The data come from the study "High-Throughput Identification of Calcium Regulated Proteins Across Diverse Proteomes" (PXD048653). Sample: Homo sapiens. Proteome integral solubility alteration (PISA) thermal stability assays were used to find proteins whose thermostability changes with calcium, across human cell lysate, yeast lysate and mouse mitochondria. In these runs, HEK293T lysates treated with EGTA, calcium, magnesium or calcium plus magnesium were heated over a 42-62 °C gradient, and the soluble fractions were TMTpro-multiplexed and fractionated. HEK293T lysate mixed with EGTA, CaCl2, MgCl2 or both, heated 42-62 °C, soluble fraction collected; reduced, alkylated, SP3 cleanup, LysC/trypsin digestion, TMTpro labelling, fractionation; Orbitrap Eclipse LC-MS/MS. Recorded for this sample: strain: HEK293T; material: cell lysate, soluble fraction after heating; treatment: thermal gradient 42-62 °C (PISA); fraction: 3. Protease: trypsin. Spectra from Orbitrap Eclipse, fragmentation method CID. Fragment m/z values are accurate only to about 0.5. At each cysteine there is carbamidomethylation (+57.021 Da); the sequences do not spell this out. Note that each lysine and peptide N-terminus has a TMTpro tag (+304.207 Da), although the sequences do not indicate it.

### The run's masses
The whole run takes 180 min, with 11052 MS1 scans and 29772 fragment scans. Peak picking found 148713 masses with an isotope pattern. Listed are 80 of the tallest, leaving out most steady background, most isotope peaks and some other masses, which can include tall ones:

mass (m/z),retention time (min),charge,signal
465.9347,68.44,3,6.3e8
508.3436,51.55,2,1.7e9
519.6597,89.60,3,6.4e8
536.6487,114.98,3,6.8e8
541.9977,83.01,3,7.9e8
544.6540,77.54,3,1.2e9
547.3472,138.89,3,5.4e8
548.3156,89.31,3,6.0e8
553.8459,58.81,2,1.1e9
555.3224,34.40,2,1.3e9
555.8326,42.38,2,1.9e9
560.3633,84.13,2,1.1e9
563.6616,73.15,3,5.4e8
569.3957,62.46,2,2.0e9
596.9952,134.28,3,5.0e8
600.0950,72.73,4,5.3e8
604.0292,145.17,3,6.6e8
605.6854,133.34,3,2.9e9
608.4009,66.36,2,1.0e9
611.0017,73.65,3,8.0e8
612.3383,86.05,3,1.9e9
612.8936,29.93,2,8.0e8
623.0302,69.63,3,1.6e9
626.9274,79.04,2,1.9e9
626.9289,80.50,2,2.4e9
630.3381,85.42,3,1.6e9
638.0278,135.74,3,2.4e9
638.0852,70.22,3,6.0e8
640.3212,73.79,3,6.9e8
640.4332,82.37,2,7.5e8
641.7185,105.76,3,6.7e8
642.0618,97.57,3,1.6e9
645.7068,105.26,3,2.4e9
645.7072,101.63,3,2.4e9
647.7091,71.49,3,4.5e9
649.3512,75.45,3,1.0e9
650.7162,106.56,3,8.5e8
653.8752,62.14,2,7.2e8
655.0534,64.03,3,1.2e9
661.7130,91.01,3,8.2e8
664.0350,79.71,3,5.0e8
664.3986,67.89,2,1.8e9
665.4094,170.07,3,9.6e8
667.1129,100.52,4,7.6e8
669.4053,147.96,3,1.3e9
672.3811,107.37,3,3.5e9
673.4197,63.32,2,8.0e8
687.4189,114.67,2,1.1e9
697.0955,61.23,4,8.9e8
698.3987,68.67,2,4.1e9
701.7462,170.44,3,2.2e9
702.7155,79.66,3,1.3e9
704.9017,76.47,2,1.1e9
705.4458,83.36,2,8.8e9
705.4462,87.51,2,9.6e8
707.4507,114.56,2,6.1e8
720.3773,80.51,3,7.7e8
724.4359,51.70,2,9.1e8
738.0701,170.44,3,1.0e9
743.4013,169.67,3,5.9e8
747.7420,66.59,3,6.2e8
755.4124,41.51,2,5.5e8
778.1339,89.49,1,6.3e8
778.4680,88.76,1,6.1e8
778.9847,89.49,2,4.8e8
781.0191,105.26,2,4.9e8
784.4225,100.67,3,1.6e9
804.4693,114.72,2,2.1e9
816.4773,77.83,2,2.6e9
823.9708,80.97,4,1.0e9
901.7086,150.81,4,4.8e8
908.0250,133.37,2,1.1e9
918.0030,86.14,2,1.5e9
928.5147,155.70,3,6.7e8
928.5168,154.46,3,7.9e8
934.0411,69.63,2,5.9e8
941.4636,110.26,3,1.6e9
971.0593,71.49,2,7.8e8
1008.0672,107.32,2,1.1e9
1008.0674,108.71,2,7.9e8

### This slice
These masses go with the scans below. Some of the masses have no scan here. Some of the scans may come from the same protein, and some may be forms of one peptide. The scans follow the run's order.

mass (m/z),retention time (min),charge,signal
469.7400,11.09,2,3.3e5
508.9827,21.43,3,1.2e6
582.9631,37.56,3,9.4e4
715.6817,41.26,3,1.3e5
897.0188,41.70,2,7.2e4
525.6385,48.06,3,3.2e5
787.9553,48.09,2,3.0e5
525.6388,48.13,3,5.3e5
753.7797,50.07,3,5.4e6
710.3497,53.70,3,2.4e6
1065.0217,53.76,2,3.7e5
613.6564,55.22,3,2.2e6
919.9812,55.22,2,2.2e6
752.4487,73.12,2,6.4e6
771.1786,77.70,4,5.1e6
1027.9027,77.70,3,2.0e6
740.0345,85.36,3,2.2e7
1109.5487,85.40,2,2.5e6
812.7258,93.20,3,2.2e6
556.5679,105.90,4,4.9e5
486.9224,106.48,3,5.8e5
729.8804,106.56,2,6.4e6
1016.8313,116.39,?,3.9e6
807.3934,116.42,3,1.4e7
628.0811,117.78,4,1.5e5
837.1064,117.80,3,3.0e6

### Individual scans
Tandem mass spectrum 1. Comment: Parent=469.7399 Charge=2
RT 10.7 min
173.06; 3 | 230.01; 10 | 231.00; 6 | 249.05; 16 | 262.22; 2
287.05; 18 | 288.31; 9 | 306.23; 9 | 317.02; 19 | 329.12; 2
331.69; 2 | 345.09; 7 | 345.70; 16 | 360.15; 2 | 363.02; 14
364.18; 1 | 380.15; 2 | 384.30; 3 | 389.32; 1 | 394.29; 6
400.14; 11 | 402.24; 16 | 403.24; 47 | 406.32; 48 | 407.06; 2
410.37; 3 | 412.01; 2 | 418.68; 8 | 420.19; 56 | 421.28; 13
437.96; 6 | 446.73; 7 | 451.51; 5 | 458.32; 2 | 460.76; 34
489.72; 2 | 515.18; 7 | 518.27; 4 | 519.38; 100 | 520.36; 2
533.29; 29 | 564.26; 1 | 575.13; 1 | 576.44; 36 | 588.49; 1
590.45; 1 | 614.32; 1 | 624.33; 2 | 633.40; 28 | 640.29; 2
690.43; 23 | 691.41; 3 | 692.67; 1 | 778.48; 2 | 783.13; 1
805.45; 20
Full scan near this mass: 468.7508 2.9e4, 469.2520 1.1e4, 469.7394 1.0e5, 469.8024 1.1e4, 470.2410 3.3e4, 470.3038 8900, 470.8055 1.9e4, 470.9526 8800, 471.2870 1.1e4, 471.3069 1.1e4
What each peak is: y2+ (249.05) | y3+ (306.23) | y4+ (363.02) | y5+ (420.19) | y6+ (533.29) | b1+ (406.32) | b2+ (519.38) | b3+ (576.44) | b4+ (633.40) | b5+ (690.43) | b6+ (805.45) | y4-H2O+ (345.09) | y5-H2O+ (402.24) | y6-H2O+ (515.18) | precursor-H2O++ (460.76) | y4+ M+1 (364.18) | y5+ M+1 (421.28) | b2+ M+1 (520.36) | b5+ M+1 (691.41)
Top candidate: TIGGGDD
Probability: 0.99

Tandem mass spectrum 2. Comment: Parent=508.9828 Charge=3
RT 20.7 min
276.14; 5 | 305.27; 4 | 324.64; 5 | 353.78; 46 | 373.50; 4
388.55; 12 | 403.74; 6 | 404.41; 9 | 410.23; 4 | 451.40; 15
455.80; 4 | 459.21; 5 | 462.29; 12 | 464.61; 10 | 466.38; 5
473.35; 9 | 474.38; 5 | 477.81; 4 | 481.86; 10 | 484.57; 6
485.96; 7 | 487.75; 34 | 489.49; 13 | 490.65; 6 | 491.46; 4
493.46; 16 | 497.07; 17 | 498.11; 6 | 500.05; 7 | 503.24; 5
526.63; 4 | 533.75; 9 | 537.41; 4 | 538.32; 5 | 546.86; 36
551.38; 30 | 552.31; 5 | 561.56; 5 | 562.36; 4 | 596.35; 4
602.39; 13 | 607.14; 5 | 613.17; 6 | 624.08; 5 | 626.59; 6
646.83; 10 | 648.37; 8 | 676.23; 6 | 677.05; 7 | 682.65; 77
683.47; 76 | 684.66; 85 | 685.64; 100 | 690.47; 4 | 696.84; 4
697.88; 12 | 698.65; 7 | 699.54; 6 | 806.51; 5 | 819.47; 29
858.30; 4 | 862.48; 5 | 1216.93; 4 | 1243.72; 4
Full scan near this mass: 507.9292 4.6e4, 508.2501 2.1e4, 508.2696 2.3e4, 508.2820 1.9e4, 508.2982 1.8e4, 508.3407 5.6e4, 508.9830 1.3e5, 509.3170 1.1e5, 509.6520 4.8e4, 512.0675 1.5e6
What each peak is: y1+ (451.40) | y3++ (353.78) | y7++ (561.56) | b1+ (404.41) | b4+ (690.47) | b5+ (819.47) | b2-H2O+ or y5-H2O++ (473.35)
Top candidate: VSAQEVRK
Probability: 0.90

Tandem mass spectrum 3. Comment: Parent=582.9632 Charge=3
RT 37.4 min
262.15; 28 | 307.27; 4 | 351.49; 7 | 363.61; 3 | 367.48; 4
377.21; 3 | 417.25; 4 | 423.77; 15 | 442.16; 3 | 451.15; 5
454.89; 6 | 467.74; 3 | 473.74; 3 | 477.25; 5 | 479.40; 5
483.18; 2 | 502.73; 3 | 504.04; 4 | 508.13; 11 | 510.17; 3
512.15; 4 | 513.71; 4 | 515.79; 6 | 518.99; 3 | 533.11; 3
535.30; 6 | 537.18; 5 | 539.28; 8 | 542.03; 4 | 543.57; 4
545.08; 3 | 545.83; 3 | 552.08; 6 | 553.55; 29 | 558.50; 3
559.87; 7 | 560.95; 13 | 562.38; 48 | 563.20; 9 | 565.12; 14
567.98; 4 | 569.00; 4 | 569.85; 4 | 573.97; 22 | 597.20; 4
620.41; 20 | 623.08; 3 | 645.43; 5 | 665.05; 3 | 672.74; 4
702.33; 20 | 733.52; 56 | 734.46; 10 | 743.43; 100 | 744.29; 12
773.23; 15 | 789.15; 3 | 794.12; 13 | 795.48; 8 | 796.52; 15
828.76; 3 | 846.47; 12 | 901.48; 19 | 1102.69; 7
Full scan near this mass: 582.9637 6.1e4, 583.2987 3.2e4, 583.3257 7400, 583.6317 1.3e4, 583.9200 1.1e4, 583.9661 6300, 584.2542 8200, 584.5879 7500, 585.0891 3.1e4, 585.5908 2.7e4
What each peak is: y2+ (262.15) | y3+ (377.21) | y5+ (645.43) | y6+ (702.33) | y7+ (773.23) | y8+ (901.48) | b4+ (733.52) | b5+ (846.47) | b5++ (423.77) | b8+ (1102.69) | b11++ (743.43) | y4+ or y9++ (508.13) | b3+ or b9++ (620.41) | b4+ M+1 (734.46)
Top candidate: DAELIQAGHMDSR
Probability: 0.99

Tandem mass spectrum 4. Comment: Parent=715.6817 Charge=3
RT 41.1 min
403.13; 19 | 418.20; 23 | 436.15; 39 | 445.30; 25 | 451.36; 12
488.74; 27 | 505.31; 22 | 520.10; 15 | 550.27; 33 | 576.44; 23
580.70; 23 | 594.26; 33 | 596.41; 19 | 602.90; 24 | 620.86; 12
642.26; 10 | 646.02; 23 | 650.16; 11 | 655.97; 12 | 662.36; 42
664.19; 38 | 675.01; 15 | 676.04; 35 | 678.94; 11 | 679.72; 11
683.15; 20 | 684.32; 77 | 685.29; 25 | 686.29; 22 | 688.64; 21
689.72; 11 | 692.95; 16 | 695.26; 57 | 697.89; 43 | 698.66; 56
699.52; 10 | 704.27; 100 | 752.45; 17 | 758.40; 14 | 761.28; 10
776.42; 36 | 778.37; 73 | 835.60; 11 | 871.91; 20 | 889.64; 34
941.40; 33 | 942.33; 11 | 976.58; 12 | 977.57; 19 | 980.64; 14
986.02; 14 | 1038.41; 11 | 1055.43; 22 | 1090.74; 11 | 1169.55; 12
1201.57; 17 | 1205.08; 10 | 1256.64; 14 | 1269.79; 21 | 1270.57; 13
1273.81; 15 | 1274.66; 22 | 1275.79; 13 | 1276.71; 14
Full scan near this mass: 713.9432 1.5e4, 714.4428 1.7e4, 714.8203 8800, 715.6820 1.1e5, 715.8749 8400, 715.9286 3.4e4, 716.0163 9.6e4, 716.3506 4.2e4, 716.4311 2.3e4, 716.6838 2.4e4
What each peak is: y3+ (403.13) | y4+ (550.27) | y5+ (664.19) | y6+ (778.37) | y7+ (941.40) | y8+ (1055.43) | y9+ (1169.55) | y10+ (1256.64) | b2+ (505.31) | b5+ (776.42) | b6+ (889.64) | b7+ (976.58) | b8+ (1090.74) | b9++ (602.90) | b10++ (684.32) | b13++ (871.91) | b15++ (986.02) | y6-NH3+ (761.28) | y8-NH3+ (1038.41) | b5-H2O+ (758.40) | y7+ M+1 (942.33)
Top candidate: ISPSSLSNNYNNM[Oxidation]NNR
Probability: 0.99

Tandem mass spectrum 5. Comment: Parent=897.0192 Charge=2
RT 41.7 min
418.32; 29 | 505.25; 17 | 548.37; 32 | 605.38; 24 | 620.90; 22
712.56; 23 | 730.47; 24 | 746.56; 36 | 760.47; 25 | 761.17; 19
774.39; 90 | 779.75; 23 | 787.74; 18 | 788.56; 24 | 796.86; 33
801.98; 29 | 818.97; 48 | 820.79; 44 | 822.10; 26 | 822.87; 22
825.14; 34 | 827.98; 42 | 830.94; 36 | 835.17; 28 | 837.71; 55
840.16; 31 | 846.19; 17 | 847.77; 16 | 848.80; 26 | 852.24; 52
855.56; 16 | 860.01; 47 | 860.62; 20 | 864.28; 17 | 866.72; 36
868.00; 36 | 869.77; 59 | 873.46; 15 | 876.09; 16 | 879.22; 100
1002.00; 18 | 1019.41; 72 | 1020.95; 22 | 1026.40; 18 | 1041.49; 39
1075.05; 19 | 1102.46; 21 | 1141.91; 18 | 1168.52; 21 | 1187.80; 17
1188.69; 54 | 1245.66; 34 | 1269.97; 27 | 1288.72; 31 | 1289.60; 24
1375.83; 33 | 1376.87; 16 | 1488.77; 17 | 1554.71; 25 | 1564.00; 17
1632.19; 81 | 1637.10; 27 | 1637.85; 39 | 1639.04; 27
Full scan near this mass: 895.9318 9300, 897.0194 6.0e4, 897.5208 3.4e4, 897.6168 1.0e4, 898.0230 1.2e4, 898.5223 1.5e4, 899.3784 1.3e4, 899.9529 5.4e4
What each peak is: y2+ (548.37) | y3+ (605.38) | y7+ (1019.41) | y10+ (1288.72) | y11+ (1375.83) | b1+ (418.32) | b2+ (505.25) | b5+ (774.39) | b9+ (1188.69) | b10+ (1245.66) | y10+ M+1 (1289.60) | y11+ M+1 (1376.87)
Top candidate: LSPATPTSEGPK
Probability: 0.90

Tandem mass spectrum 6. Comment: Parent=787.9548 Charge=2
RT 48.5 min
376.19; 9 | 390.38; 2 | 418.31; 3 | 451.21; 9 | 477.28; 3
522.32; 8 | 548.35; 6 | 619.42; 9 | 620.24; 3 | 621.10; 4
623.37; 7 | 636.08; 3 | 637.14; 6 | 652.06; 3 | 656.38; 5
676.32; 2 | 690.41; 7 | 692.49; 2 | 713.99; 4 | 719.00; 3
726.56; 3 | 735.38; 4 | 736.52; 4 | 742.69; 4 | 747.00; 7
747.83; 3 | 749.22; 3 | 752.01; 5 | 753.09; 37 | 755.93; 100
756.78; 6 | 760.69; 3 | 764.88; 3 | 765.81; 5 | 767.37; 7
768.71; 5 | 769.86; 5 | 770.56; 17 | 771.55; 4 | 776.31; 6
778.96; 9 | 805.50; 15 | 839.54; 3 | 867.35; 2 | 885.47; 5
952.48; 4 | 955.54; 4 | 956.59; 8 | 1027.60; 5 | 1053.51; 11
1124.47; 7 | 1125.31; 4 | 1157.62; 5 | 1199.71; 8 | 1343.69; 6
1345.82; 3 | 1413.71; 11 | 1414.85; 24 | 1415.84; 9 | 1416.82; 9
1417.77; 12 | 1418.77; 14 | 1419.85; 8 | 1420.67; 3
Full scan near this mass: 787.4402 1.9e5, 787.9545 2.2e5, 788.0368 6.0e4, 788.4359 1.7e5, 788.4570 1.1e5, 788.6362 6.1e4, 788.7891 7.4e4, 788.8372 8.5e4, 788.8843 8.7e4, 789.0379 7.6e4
What each peak is: y1+ (451.21) | y2+ (522.32) | y3+ (623.37) | y4+ (770.56) | y5+ (885.47) | y6+ (956.59) | y7+ (1027.60) | y9+ (1199.71) | b1+ (376.19) | b2+ (477.28) | b3+ (548.35) | b4+ (619.42) | b5+ (690.41) | b6+ (805.50) | b7+ (952.48) | b8+ (1053.51) | b9+ (1124.47) | precursor-H2O++ (778.96) | b4+ M+1 (620.24) | y4+ M+1 (771.55) | b9+ M+1 (1125.31)
Top candidate: ATAAADFTAK
Probability: 0.99

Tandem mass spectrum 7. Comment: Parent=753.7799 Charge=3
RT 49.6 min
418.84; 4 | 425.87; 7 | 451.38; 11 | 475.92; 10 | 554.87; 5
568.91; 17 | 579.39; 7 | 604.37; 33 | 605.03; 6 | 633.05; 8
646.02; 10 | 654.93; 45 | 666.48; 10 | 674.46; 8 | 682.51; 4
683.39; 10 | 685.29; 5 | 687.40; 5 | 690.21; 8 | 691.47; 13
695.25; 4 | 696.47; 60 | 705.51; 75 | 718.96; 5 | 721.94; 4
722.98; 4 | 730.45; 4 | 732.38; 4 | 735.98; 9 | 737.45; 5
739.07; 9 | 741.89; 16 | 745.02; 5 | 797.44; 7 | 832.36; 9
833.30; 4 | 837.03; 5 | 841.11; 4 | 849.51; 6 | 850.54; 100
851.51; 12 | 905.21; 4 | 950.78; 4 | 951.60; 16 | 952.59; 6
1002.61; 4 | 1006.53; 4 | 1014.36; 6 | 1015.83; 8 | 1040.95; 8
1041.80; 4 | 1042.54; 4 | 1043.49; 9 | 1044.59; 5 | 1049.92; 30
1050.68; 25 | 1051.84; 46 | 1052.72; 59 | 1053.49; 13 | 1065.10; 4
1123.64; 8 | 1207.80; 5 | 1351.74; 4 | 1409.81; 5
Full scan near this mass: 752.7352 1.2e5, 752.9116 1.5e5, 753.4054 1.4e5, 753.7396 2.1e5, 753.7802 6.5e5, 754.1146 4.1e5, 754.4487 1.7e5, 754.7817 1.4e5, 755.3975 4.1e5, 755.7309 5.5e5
What each peak is: y1+ (451.38) | y2+ (579.39) | y3+ (666.48) | y5+ (850.54) | y5++ (425.87) | y6+ (951.60) | y7+ (1052.72) | y8+ (1123.64) | b1+ (737.45) | b2++ (418.84) | b3+ (950.78) | b3++ (475.92) | b4++ (568.91) | b5+ (1207.80) | b5++ (604.37) | b6++ (654.93) | b7+ (1409.81) | b7++ (705.51) | b9++ (797.44) | b10++ (841.11) | b11++ (905.21) | b6-H2O++ (646.02) | b7-H2O++ (696.47) | b8-H2O++ (745.02) | y5+ M+1 (851.51) | y6+ M+1 (952.59)
Top candidate: KVNWATTPSSQK
Probability: 0.99

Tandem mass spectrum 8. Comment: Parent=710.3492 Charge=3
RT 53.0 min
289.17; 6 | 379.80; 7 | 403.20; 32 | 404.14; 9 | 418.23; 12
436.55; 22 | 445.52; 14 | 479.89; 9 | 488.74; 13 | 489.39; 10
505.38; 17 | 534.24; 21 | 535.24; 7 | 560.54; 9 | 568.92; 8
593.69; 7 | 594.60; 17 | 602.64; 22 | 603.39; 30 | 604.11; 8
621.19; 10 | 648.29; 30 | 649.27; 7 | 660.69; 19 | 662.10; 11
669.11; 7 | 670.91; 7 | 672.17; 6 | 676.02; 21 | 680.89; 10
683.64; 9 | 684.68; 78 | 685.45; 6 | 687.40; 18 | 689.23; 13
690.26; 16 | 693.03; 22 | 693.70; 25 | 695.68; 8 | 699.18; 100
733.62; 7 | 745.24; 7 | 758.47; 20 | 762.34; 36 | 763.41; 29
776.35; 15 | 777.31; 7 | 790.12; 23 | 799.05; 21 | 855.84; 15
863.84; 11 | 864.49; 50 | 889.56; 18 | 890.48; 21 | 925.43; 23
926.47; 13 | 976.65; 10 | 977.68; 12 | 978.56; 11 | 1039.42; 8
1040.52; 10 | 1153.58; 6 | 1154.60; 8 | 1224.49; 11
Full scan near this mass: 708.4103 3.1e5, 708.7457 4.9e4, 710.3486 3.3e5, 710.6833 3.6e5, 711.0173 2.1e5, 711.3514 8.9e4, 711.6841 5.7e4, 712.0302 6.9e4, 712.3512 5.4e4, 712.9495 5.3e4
Compared with scan 4, the neutral mass is about 16.00 Da lighter. Shared peaks include scan 4's b2+, b5+, b6+, b7+, b10++ and y3+. Moved by the same mass, divided by the ion's charge: scan 4's b13++ to 863.84, y4+ to 534.24, y5+ to 648.29, y6+ to 762.34, y7+ to 925.43.
What each peak is: y2+ (289.17) | y3+ (403.20) | y4+ (534.24) | y5+ (648.29) | y6+ (762.34) | y7+ (925.43) | y8+ (1039.42) | y9+ (1153.58) | y10++ (621.19) | b1+ (418.23) | b2+ (505.38) | b5+ (776.35) | b6+ (889.56) | b7+ (976.65) | b10++ (684.68) | b13++ (863.84) | y6-NH3+ (745.24) | b5-H2O+ (758.47) | y3+ M+1 (404.14) | y4+ M+1 (535.24) | y5+ M+1 (649.27) | b5+ M+1 (777.31) | y7+ M+1 (926.47)
Top candidate: ISPSSLSNNYNNMNNR
Probability: 0.99

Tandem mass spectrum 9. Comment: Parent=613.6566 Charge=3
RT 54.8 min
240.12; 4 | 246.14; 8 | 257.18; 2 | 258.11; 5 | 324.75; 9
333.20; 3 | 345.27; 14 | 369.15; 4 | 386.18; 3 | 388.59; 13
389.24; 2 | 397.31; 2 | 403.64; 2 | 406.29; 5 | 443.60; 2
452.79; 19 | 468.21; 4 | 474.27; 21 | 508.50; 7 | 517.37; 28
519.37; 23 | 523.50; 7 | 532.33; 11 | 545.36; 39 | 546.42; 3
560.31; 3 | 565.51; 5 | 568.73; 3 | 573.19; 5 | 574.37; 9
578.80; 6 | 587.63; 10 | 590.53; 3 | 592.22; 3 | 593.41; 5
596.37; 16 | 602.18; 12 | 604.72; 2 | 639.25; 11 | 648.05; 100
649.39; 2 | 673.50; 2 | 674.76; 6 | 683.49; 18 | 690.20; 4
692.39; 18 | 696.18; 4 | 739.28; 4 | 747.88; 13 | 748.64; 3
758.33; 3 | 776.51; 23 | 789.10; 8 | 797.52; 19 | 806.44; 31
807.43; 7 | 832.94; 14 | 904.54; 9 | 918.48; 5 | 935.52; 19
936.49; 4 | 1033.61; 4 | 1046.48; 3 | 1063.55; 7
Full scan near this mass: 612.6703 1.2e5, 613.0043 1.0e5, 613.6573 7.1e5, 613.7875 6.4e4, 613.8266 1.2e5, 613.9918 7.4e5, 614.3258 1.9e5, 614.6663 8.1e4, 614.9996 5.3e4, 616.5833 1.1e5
What each peak is: y2+ (246.14) | y3+ (345.27) | y4+ (474.27) | y5+ (545.36) | y6+ (692.39) | y7+ (806.44) | y7++ (403.64) | y8+ (935.52) | y8++ (468.21) | y9+ (1063.55) | y9++ (532.33) | y10++ (596.37) | b1+ (406.29) | b2+ (519.37) | b3++ (324.75) | b4+ (776.51) | b5+ (904.54) | b5++ (452.79) | b6+ (1033.61) | b6++ (517.37) | b7++ (574.37) | b8++ (648.05) | b9++ (683.49) | b10++ (747.88) | b11++ (797.52) | b12++ (832.94) | y8-NH3+ (918.48) | y9-NH3+ (1046.48) | y5+ M+1 (546.42) | y7+ M+1 (807.43) | y8+ M+1 (936.49)
Top candidate: TLEQQENFAEVAR
Probability: 0.99

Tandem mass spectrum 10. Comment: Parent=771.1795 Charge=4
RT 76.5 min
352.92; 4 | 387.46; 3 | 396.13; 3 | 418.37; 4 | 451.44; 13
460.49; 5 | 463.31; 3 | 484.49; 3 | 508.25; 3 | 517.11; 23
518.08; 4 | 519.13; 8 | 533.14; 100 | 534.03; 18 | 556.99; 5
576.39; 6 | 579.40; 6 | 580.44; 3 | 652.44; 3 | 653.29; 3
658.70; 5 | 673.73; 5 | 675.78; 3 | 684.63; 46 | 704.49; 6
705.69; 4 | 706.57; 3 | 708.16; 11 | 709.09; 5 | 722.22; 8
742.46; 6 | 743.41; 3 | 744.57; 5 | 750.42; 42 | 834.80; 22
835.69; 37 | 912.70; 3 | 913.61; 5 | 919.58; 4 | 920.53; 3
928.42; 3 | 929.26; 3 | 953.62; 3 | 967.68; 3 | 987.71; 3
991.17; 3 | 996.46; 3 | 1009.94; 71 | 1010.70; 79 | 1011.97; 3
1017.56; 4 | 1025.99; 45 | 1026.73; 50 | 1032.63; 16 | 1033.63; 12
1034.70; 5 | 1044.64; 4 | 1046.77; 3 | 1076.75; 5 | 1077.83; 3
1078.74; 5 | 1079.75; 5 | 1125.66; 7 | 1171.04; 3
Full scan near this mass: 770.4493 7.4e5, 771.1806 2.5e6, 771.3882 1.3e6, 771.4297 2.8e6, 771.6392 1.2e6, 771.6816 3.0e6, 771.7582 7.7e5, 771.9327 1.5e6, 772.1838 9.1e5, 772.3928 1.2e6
What each peak is: y1+ (451.44) | y2+ (579.40) | y3+ (742.46) | y5+ (967.68) | y6++ (533.14) | y11++ (834.80) | y13++ (912.70) | y15++ (1025.99) | b2+ (463.31) | b3+ (576.39) | b4+ (704.49) | b6+ (919.58) | b7+ (1032.63) | b7++ (517.11) | b11++ (708.16) | b16++ (1009.94) | y9++ or y16+++ (722.22) | y3+ M+1 (743.41) | b7+ M+1 (1033.63)
Top candidate: ASLQSQLPEGVPQHQLPPQYQK
Probability: 0.99

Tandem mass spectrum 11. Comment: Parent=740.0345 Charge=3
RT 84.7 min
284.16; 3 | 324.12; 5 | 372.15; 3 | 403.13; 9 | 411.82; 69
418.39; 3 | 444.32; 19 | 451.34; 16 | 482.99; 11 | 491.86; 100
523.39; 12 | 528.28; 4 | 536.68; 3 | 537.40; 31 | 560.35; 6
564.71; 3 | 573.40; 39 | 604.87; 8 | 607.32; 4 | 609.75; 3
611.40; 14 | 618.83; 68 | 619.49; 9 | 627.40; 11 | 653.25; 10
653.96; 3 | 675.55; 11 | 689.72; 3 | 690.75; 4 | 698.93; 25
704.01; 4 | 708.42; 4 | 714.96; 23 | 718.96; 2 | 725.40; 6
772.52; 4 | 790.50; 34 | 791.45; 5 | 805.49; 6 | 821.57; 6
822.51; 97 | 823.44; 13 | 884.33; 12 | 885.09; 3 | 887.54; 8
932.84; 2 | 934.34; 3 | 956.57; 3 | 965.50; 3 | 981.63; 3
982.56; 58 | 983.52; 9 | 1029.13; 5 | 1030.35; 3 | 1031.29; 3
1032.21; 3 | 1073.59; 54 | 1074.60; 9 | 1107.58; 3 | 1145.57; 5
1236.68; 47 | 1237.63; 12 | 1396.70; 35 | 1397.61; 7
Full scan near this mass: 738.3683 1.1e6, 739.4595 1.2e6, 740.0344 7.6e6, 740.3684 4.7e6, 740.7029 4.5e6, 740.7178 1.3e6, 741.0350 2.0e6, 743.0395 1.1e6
What each peak is: y1+ (451.34) | y2+ (611.40) | y3+ (725.40) | y4+ (822.51) | y4++ (411.82) | y5+ (982.56) | y5++ (491.86) | y6+ (1145.57) | y6++ (573.40) | y8++ (714.96) | b1+ (418.39) | b4+ (675.55) | b5+ (790.50) | b6+ (887.54) | b6++ (444.32) | b7+ (1073.59) | b7++ (537.40) | b8+ (1236.68) | b8++ (618.83) | b9+ (1396.70) | b9++ (698.93) | b12++ (884.33) | y3-NH3+ (708.42) | y4-NH3+ (805.49) | y5-NH3+ (965.50) | b5+ M+1 (791.45) | y4+ M+1 (823.44) | y5+ M+1 (983.52) | b7+ M+1 (1074.60) | b8+ M+1 (1237.63) | b9+ M+1 (1397.61)
Top candidate: LGAEDPWYCPNCK
Probability: 0.99

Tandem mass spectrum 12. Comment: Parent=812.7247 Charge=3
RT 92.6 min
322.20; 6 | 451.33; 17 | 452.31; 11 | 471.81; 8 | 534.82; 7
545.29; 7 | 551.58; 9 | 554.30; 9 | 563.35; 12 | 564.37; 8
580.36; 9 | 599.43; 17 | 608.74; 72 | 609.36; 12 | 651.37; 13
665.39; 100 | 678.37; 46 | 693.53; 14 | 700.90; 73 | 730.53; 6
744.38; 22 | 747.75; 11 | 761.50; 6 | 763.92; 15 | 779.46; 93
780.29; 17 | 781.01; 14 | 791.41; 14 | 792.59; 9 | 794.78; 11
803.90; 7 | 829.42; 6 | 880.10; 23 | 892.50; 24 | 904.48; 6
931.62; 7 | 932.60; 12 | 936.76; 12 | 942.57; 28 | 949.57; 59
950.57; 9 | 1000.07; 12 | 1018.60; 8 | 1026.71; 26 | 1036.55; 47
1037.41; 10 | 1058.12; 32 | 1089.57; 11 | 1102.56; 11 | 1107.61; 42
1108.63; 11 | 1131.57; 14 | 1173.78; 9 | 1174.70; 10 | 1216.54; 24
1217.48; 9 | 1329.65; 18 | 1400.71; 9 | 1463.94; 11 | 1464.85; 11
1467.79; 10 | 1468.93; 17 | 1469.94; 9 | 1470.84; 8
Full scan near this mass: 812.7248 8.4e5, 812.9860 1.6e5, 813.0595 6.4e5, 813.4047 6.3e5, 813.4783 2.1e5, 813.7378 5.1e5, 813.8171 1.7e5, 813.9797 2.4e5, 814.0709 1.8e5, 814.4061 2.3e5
What each peak is: y2+ (322.20) | y4+ (563.35) | y5+ (678.37) | y7+ (892.50) | y8+ (949.57) | y9+ (1036.55) | y10+ (1107.61) | y10++ (554.30) | y14++ (747.75) | b5+ (942.57) | b5++ (471.81) | b6+ (1102.56) | b8+ (1216.54) | b8++ (608.74) | b9+ (1329.65) | b9++ (665.39) | b10+ (1400.71) | b10++ (700.90) | b11++ (744.38) | b14++ (880.10) | b17++ (1058.12) | y8-H2O+ (931.62) | y8-NH3+ (932.60) | y10-H2O+ (1089.57) | b12-H2O++ (763.92) | y6+ or b4+ (779.46) | b18++ or a7+ (1131.57) | y8+ M+1 (950.57) | y9+ M+1 (1037.41) | y10+ M+1 (1108.63) | b8+ M+1 (1217.48)
Top candidate: NCTVYCGGIASGLTDQLM[Oxidation]R
Probability: 0.98

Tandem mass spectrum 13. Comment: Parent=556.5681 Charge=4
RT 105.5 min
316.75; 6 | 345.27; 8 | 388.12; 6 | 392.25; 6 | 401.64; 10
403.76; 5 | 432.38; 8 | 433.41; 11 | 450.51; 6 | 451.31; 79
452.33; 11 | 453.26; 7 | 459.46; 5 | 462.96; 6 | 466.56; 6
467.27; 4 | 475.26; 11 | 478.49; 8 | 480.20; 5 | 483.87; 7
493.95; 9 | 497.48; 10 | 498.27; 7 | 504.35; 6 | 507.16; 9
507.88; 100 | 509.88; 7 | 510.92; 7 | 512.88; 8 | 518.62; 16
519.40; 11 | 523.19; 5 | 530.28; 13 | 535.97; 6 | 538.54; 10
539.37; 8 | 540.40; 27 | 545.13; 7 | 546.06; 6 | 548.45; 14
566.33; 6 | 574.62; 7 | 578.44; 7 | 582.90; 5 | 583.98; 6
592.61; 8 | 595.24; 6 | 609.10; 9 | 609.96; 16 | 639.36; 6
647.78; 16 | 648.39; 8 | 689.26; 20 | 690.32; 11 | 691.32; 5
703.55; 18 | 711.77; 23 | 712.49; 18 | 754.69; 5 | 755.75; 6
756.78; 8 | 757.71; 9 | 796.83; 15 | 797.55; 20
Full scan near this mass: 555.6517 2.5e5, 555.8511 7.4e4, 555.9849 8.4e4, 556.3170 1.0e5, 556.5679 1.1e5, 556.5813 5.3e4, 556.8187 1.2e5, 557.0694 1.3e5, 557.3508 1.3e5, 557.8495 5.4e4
What each peak is: y12++ (647.78) | y13++ (711.77) | y15++ (796.83) | b1+ (433.41) | b2+ (504.35)
Top candidate: QAQGLQQELGGLHSALLR
Probability: 0.65

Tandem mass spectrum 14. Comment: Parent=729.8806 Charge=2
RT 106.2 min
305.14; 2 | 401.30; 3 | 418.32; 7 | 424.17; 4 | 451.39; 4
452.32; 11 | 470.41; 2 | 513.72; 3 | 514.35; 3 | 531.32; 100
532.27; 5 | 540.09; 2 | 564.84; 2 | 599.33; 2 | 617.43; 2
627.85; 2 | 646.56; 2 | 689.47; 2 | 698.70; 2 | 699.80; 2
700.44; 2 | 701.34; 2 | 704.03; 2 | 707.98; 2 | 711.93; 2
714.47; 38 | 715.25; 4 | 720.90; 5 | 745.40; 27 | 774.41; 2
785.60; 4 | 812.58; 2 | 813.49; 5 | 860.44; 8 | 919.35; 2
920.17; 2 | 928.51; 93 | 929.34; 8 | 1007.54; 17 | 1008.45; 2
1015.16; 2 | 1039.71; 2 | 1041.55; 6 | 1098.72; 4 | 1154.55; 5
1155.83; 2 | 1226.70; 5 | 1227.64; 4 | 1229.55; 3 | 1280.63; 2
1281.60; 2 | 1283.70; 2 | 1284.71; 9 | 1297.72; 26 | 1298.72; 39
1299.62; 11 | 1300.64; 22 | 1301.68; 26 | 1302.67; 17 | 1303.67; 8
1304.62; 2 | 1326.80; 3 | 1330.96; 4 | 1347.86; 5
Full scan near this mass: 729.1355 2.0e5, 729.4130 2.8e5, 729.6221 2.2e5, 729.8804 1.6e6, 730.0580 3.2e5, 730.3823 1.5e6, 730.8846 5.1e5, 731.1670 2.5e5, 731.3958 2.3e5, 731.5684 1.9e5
What each peak is: y4+ (418.32) | y5+ (531.32) | y7+ (745.40) | y8+ (860.44) | y9+ (1007.54) | b1+ (452.32) | b2+ (599.33) | b3+ (714.47) | b4+ (813.49) | b5+ (928.51) | b6+ (1041.55) | b7+ (1098.72) | b9+ (1284.71) | y4-NH3+ (401.30) | y5-NH3+ (514.35) | a4+ (785.60) | precursor-H2O++ (720.90) | y5+ M+1 (532.27) | b5+ M+1 (929.34) | y9+ M+1 (1008.45)
Top candidate: FFDVDIGGER
Probability: 0.99

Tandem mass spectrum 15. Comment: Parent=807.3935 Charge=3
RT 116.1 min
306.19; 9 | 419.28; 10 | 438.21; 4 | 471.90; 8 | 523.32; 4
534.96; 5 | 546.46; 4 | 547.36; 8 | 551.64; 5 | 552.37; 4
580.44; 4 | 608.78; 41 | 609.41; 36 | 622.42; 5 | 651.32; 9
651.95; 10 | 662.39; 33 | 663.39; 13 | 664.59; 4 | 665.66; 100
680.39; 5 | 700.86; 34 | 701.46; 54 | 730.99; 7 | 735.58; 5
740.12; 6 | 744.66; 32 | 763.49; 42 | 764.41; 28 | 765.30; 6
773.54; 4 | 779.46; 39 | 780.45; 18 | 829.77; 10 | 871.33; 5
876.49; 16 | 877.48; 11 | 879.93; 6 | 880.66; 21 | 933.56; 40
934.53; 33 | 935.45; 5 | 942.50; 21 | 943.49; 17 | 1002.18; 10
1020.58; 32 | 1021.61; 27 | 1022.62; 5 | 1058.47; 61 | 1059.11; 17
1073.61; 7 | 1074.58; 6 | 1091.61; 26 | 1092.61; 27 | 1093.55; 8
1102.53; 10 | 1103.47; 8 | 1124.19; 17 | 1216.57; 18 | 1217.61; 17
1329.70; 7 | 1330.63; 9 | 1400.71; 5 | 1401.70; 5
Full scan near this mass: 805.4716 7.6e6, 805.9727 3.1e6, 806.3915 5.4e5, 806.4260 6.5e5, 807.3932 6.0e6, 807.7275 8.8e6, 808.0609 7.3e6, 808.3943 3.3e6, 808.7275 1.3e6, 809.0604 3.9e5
Against scan 12, the neutral mass is about 15.99 Da lighter. Recurring here: scan 12's b8++, b9+, b9++, b10+, b10++, b11++, b14++ and b17++. Moved by the same mass: that scan's y2+ to 306.19, y4+ to 547.36, y5+ to 662.39, y7+ to 876.49, y8+ to 933.56.
What each peak is: y2+ (306.19) | y4+ (547.36) | y5+ (662.39) | y6+ (763.49) | y7+ (876.49) | y8+ (933.56) | y9+ (1020.58) | y10+ (1091.61) | y10++ (546.46) | y14++ (740.12) | b3+ (680.39) | b4+ (779.46) | b5+ (942.50) | b6+ (1102.53) | b8+ (1216.57) | b8++ (608.78) | b9+ (1329.70) | b9++ (665.66) | b10+ (1400.71) | b10++ (700.86) | b11++ (744.66) | b13++ (829.77) | b14++ (879.93) | b17++ (1058.47) | y10-H2O+ (1073.61) | y12-H2O++ (622.42) | y14-H2O++ (730.99) | b11-H2O++ (735.58) | y3+ or b1+ (419.28) | b4+ M+1 (780.45) | y7+ M+1 (877.48) | b6+ M+1 (1103.47) | b8+ M+1 (1217.61) | b10+ M+1 (1401.70)
Top candidate: NCTVYCGGIASGLTDQLMR
Probability: 0.99

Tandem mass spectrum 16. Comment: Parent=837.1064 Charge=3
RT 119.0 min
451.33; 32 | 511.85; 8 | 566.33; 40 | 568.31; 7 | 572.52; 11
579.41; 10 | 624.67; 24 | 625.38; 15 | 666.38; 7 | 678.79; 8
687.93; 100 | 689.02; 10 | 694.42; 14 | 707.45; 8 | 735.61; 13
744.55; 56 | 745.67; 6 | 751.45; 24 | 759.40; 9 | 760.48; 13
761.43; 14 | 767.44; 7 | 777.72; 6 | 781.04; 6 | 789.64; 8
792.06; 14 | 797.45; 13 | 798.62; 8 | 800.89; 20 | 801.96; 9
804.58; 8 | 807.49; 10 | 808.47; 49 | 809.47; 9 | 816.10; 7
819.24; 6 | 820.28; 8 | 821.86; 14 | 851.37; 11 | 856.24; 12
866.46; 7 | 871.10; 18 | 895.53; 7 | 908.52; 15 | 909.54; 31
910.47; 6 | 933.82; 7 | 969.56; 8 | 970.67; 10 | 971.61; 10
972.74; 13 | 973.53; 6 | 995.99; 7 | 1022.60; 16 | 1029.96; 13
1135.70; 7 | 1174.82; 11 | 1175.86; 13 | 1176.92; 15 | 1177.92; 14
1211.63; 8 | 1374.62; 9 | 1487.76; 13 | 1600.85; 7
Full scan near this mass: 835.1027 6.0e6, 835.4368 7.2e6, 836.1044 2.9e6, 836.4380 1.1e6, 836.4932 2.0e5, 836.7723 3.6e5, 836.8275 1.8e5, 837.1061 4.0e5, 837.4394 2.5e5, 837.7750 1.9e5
What each peak is: y1+ (451.33) | y2+ (566.33) | y3+ (694.42) | y4+ (751.45) | y5+ (808.47) | y6+ (909.54) | y7+ (1022.60) | y7++ (511.85) | y8+ (1135.70) | y8++ (568.31) | y15++ (995.99) | b3+ (666.38) | b4+ (767.44) | b5+ (895.53) | b8+ (1211.63) | b9+ (1374.62) | b9++ (687.93) | b10+ (1487.76) | b10++ (744.55) | b11+ (1600.85) | b11++ (800.89) | b12++ (851.37) | b14++ (908.52) | b15++ (972.74) | b16++ (1029.96) | b9-H2O++ (678.79) | b10-H2O++ (735.61) | b11-H2O++ (792.06) | b13-H2O++ (871.10) | y5+ M+1 (809.47) | y6+ M+1 (910.47)
Top candidate: VDFTQDSNYLLTGGQDK
Probability: 0.99

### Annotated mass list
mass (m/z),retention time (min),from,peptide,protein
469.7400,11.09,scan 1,TIGGGDD,TUBA1A (or a close relative)
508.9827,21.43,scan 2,VSAQEVRK,EZR
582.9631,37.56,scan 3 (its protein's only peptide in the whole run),DAELIQAGHMDSR,BRD8 (rests on one peptide)
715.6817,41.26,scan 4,ISPSSLSNNYNNM[Oxidation]NNR,USP15
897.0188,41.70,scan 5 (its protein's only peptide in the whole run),LSPATPTSEGPK,ZNF687 (rests on one peptide)
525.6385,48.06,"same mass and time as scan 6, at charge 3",ATAAADFTAK,STRAP
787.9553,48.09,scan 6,ATAAADFTAK,STRAP
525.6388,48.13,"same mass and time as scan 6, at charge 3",ATAAADFTAK,STRAP
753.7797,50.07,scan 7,KVNWATTPSSQK,TIAL1 (or a close relative)
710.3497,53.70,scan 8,ISPSSLSNNYNNMNNR,USP15
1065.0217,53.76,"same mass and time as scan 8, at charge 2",ISPSSLSNNYNNMNNR,USP15
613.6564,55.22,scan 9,TLEQQENFAEVAR,ANK2
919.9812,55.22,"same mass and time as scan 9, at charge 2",TLEQQENFAEVAR,ANK2
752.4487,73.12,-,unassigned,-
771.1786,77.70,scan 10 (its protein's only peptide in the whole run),ASLQSQLPEGVPQHQLPPQYQK,TAB1 (rests on one peptide)
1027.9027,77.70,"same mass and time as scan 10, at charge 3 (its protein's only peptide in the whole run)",ASLQSQLPEGVPQHQLPPQYQK,TAB1 (rests on one peptide)
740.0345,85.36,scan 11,LGAEDPWYCPNCK,USP15
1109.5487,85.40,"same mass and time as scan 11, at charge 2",LGAEDPWYCPNCK,USP15
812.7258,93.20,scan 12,NCTVYCGGIASGLTDQLM[Oxidation]R,TIAL1
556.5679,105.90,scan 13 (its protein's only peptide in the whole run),QAQGLQQELGGLHSALLR (uncertain),"INTS2, if the peptide is right (rests on one peptide)"
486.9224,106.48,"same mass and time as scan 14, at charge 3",FFDVDIGGER,PPID
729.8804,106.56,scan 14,FFDVDIGGER,PPID
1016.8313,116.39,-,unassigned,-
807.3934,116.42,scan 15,NCTVYCGGIASGLTDQLMR,TIAL1
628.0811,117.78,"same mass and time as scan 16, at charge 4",VDFTQDSNYLLTGGQDK,STRAP
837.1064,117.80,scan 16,VDFTQDSNYLLTGGQDK,STRAP

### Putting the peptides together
- Scans 4, 8 and 11: 2 peptides of Ubiquitin carboxyl-terminal hydrolase 15 (USP15, Q9Y4E8). These scans cover residues 241-256 and 801-813 of its 981 residues.
- Scans 6 and 16: 2 peptides of Serine-threonine kinase receptor-associated protein (STRAP, Q9Y3F4). These scans cover residues 75-84 and 106-122 of its 350 residues.
- Scans 7, 12 and 15: 2 peptides of Nucleolysin TIAR (TIAL1, Q01085). These scans cover residues 79-90 and 204-222 of its 375 residues. 1 of the peptides could also come from a close relative.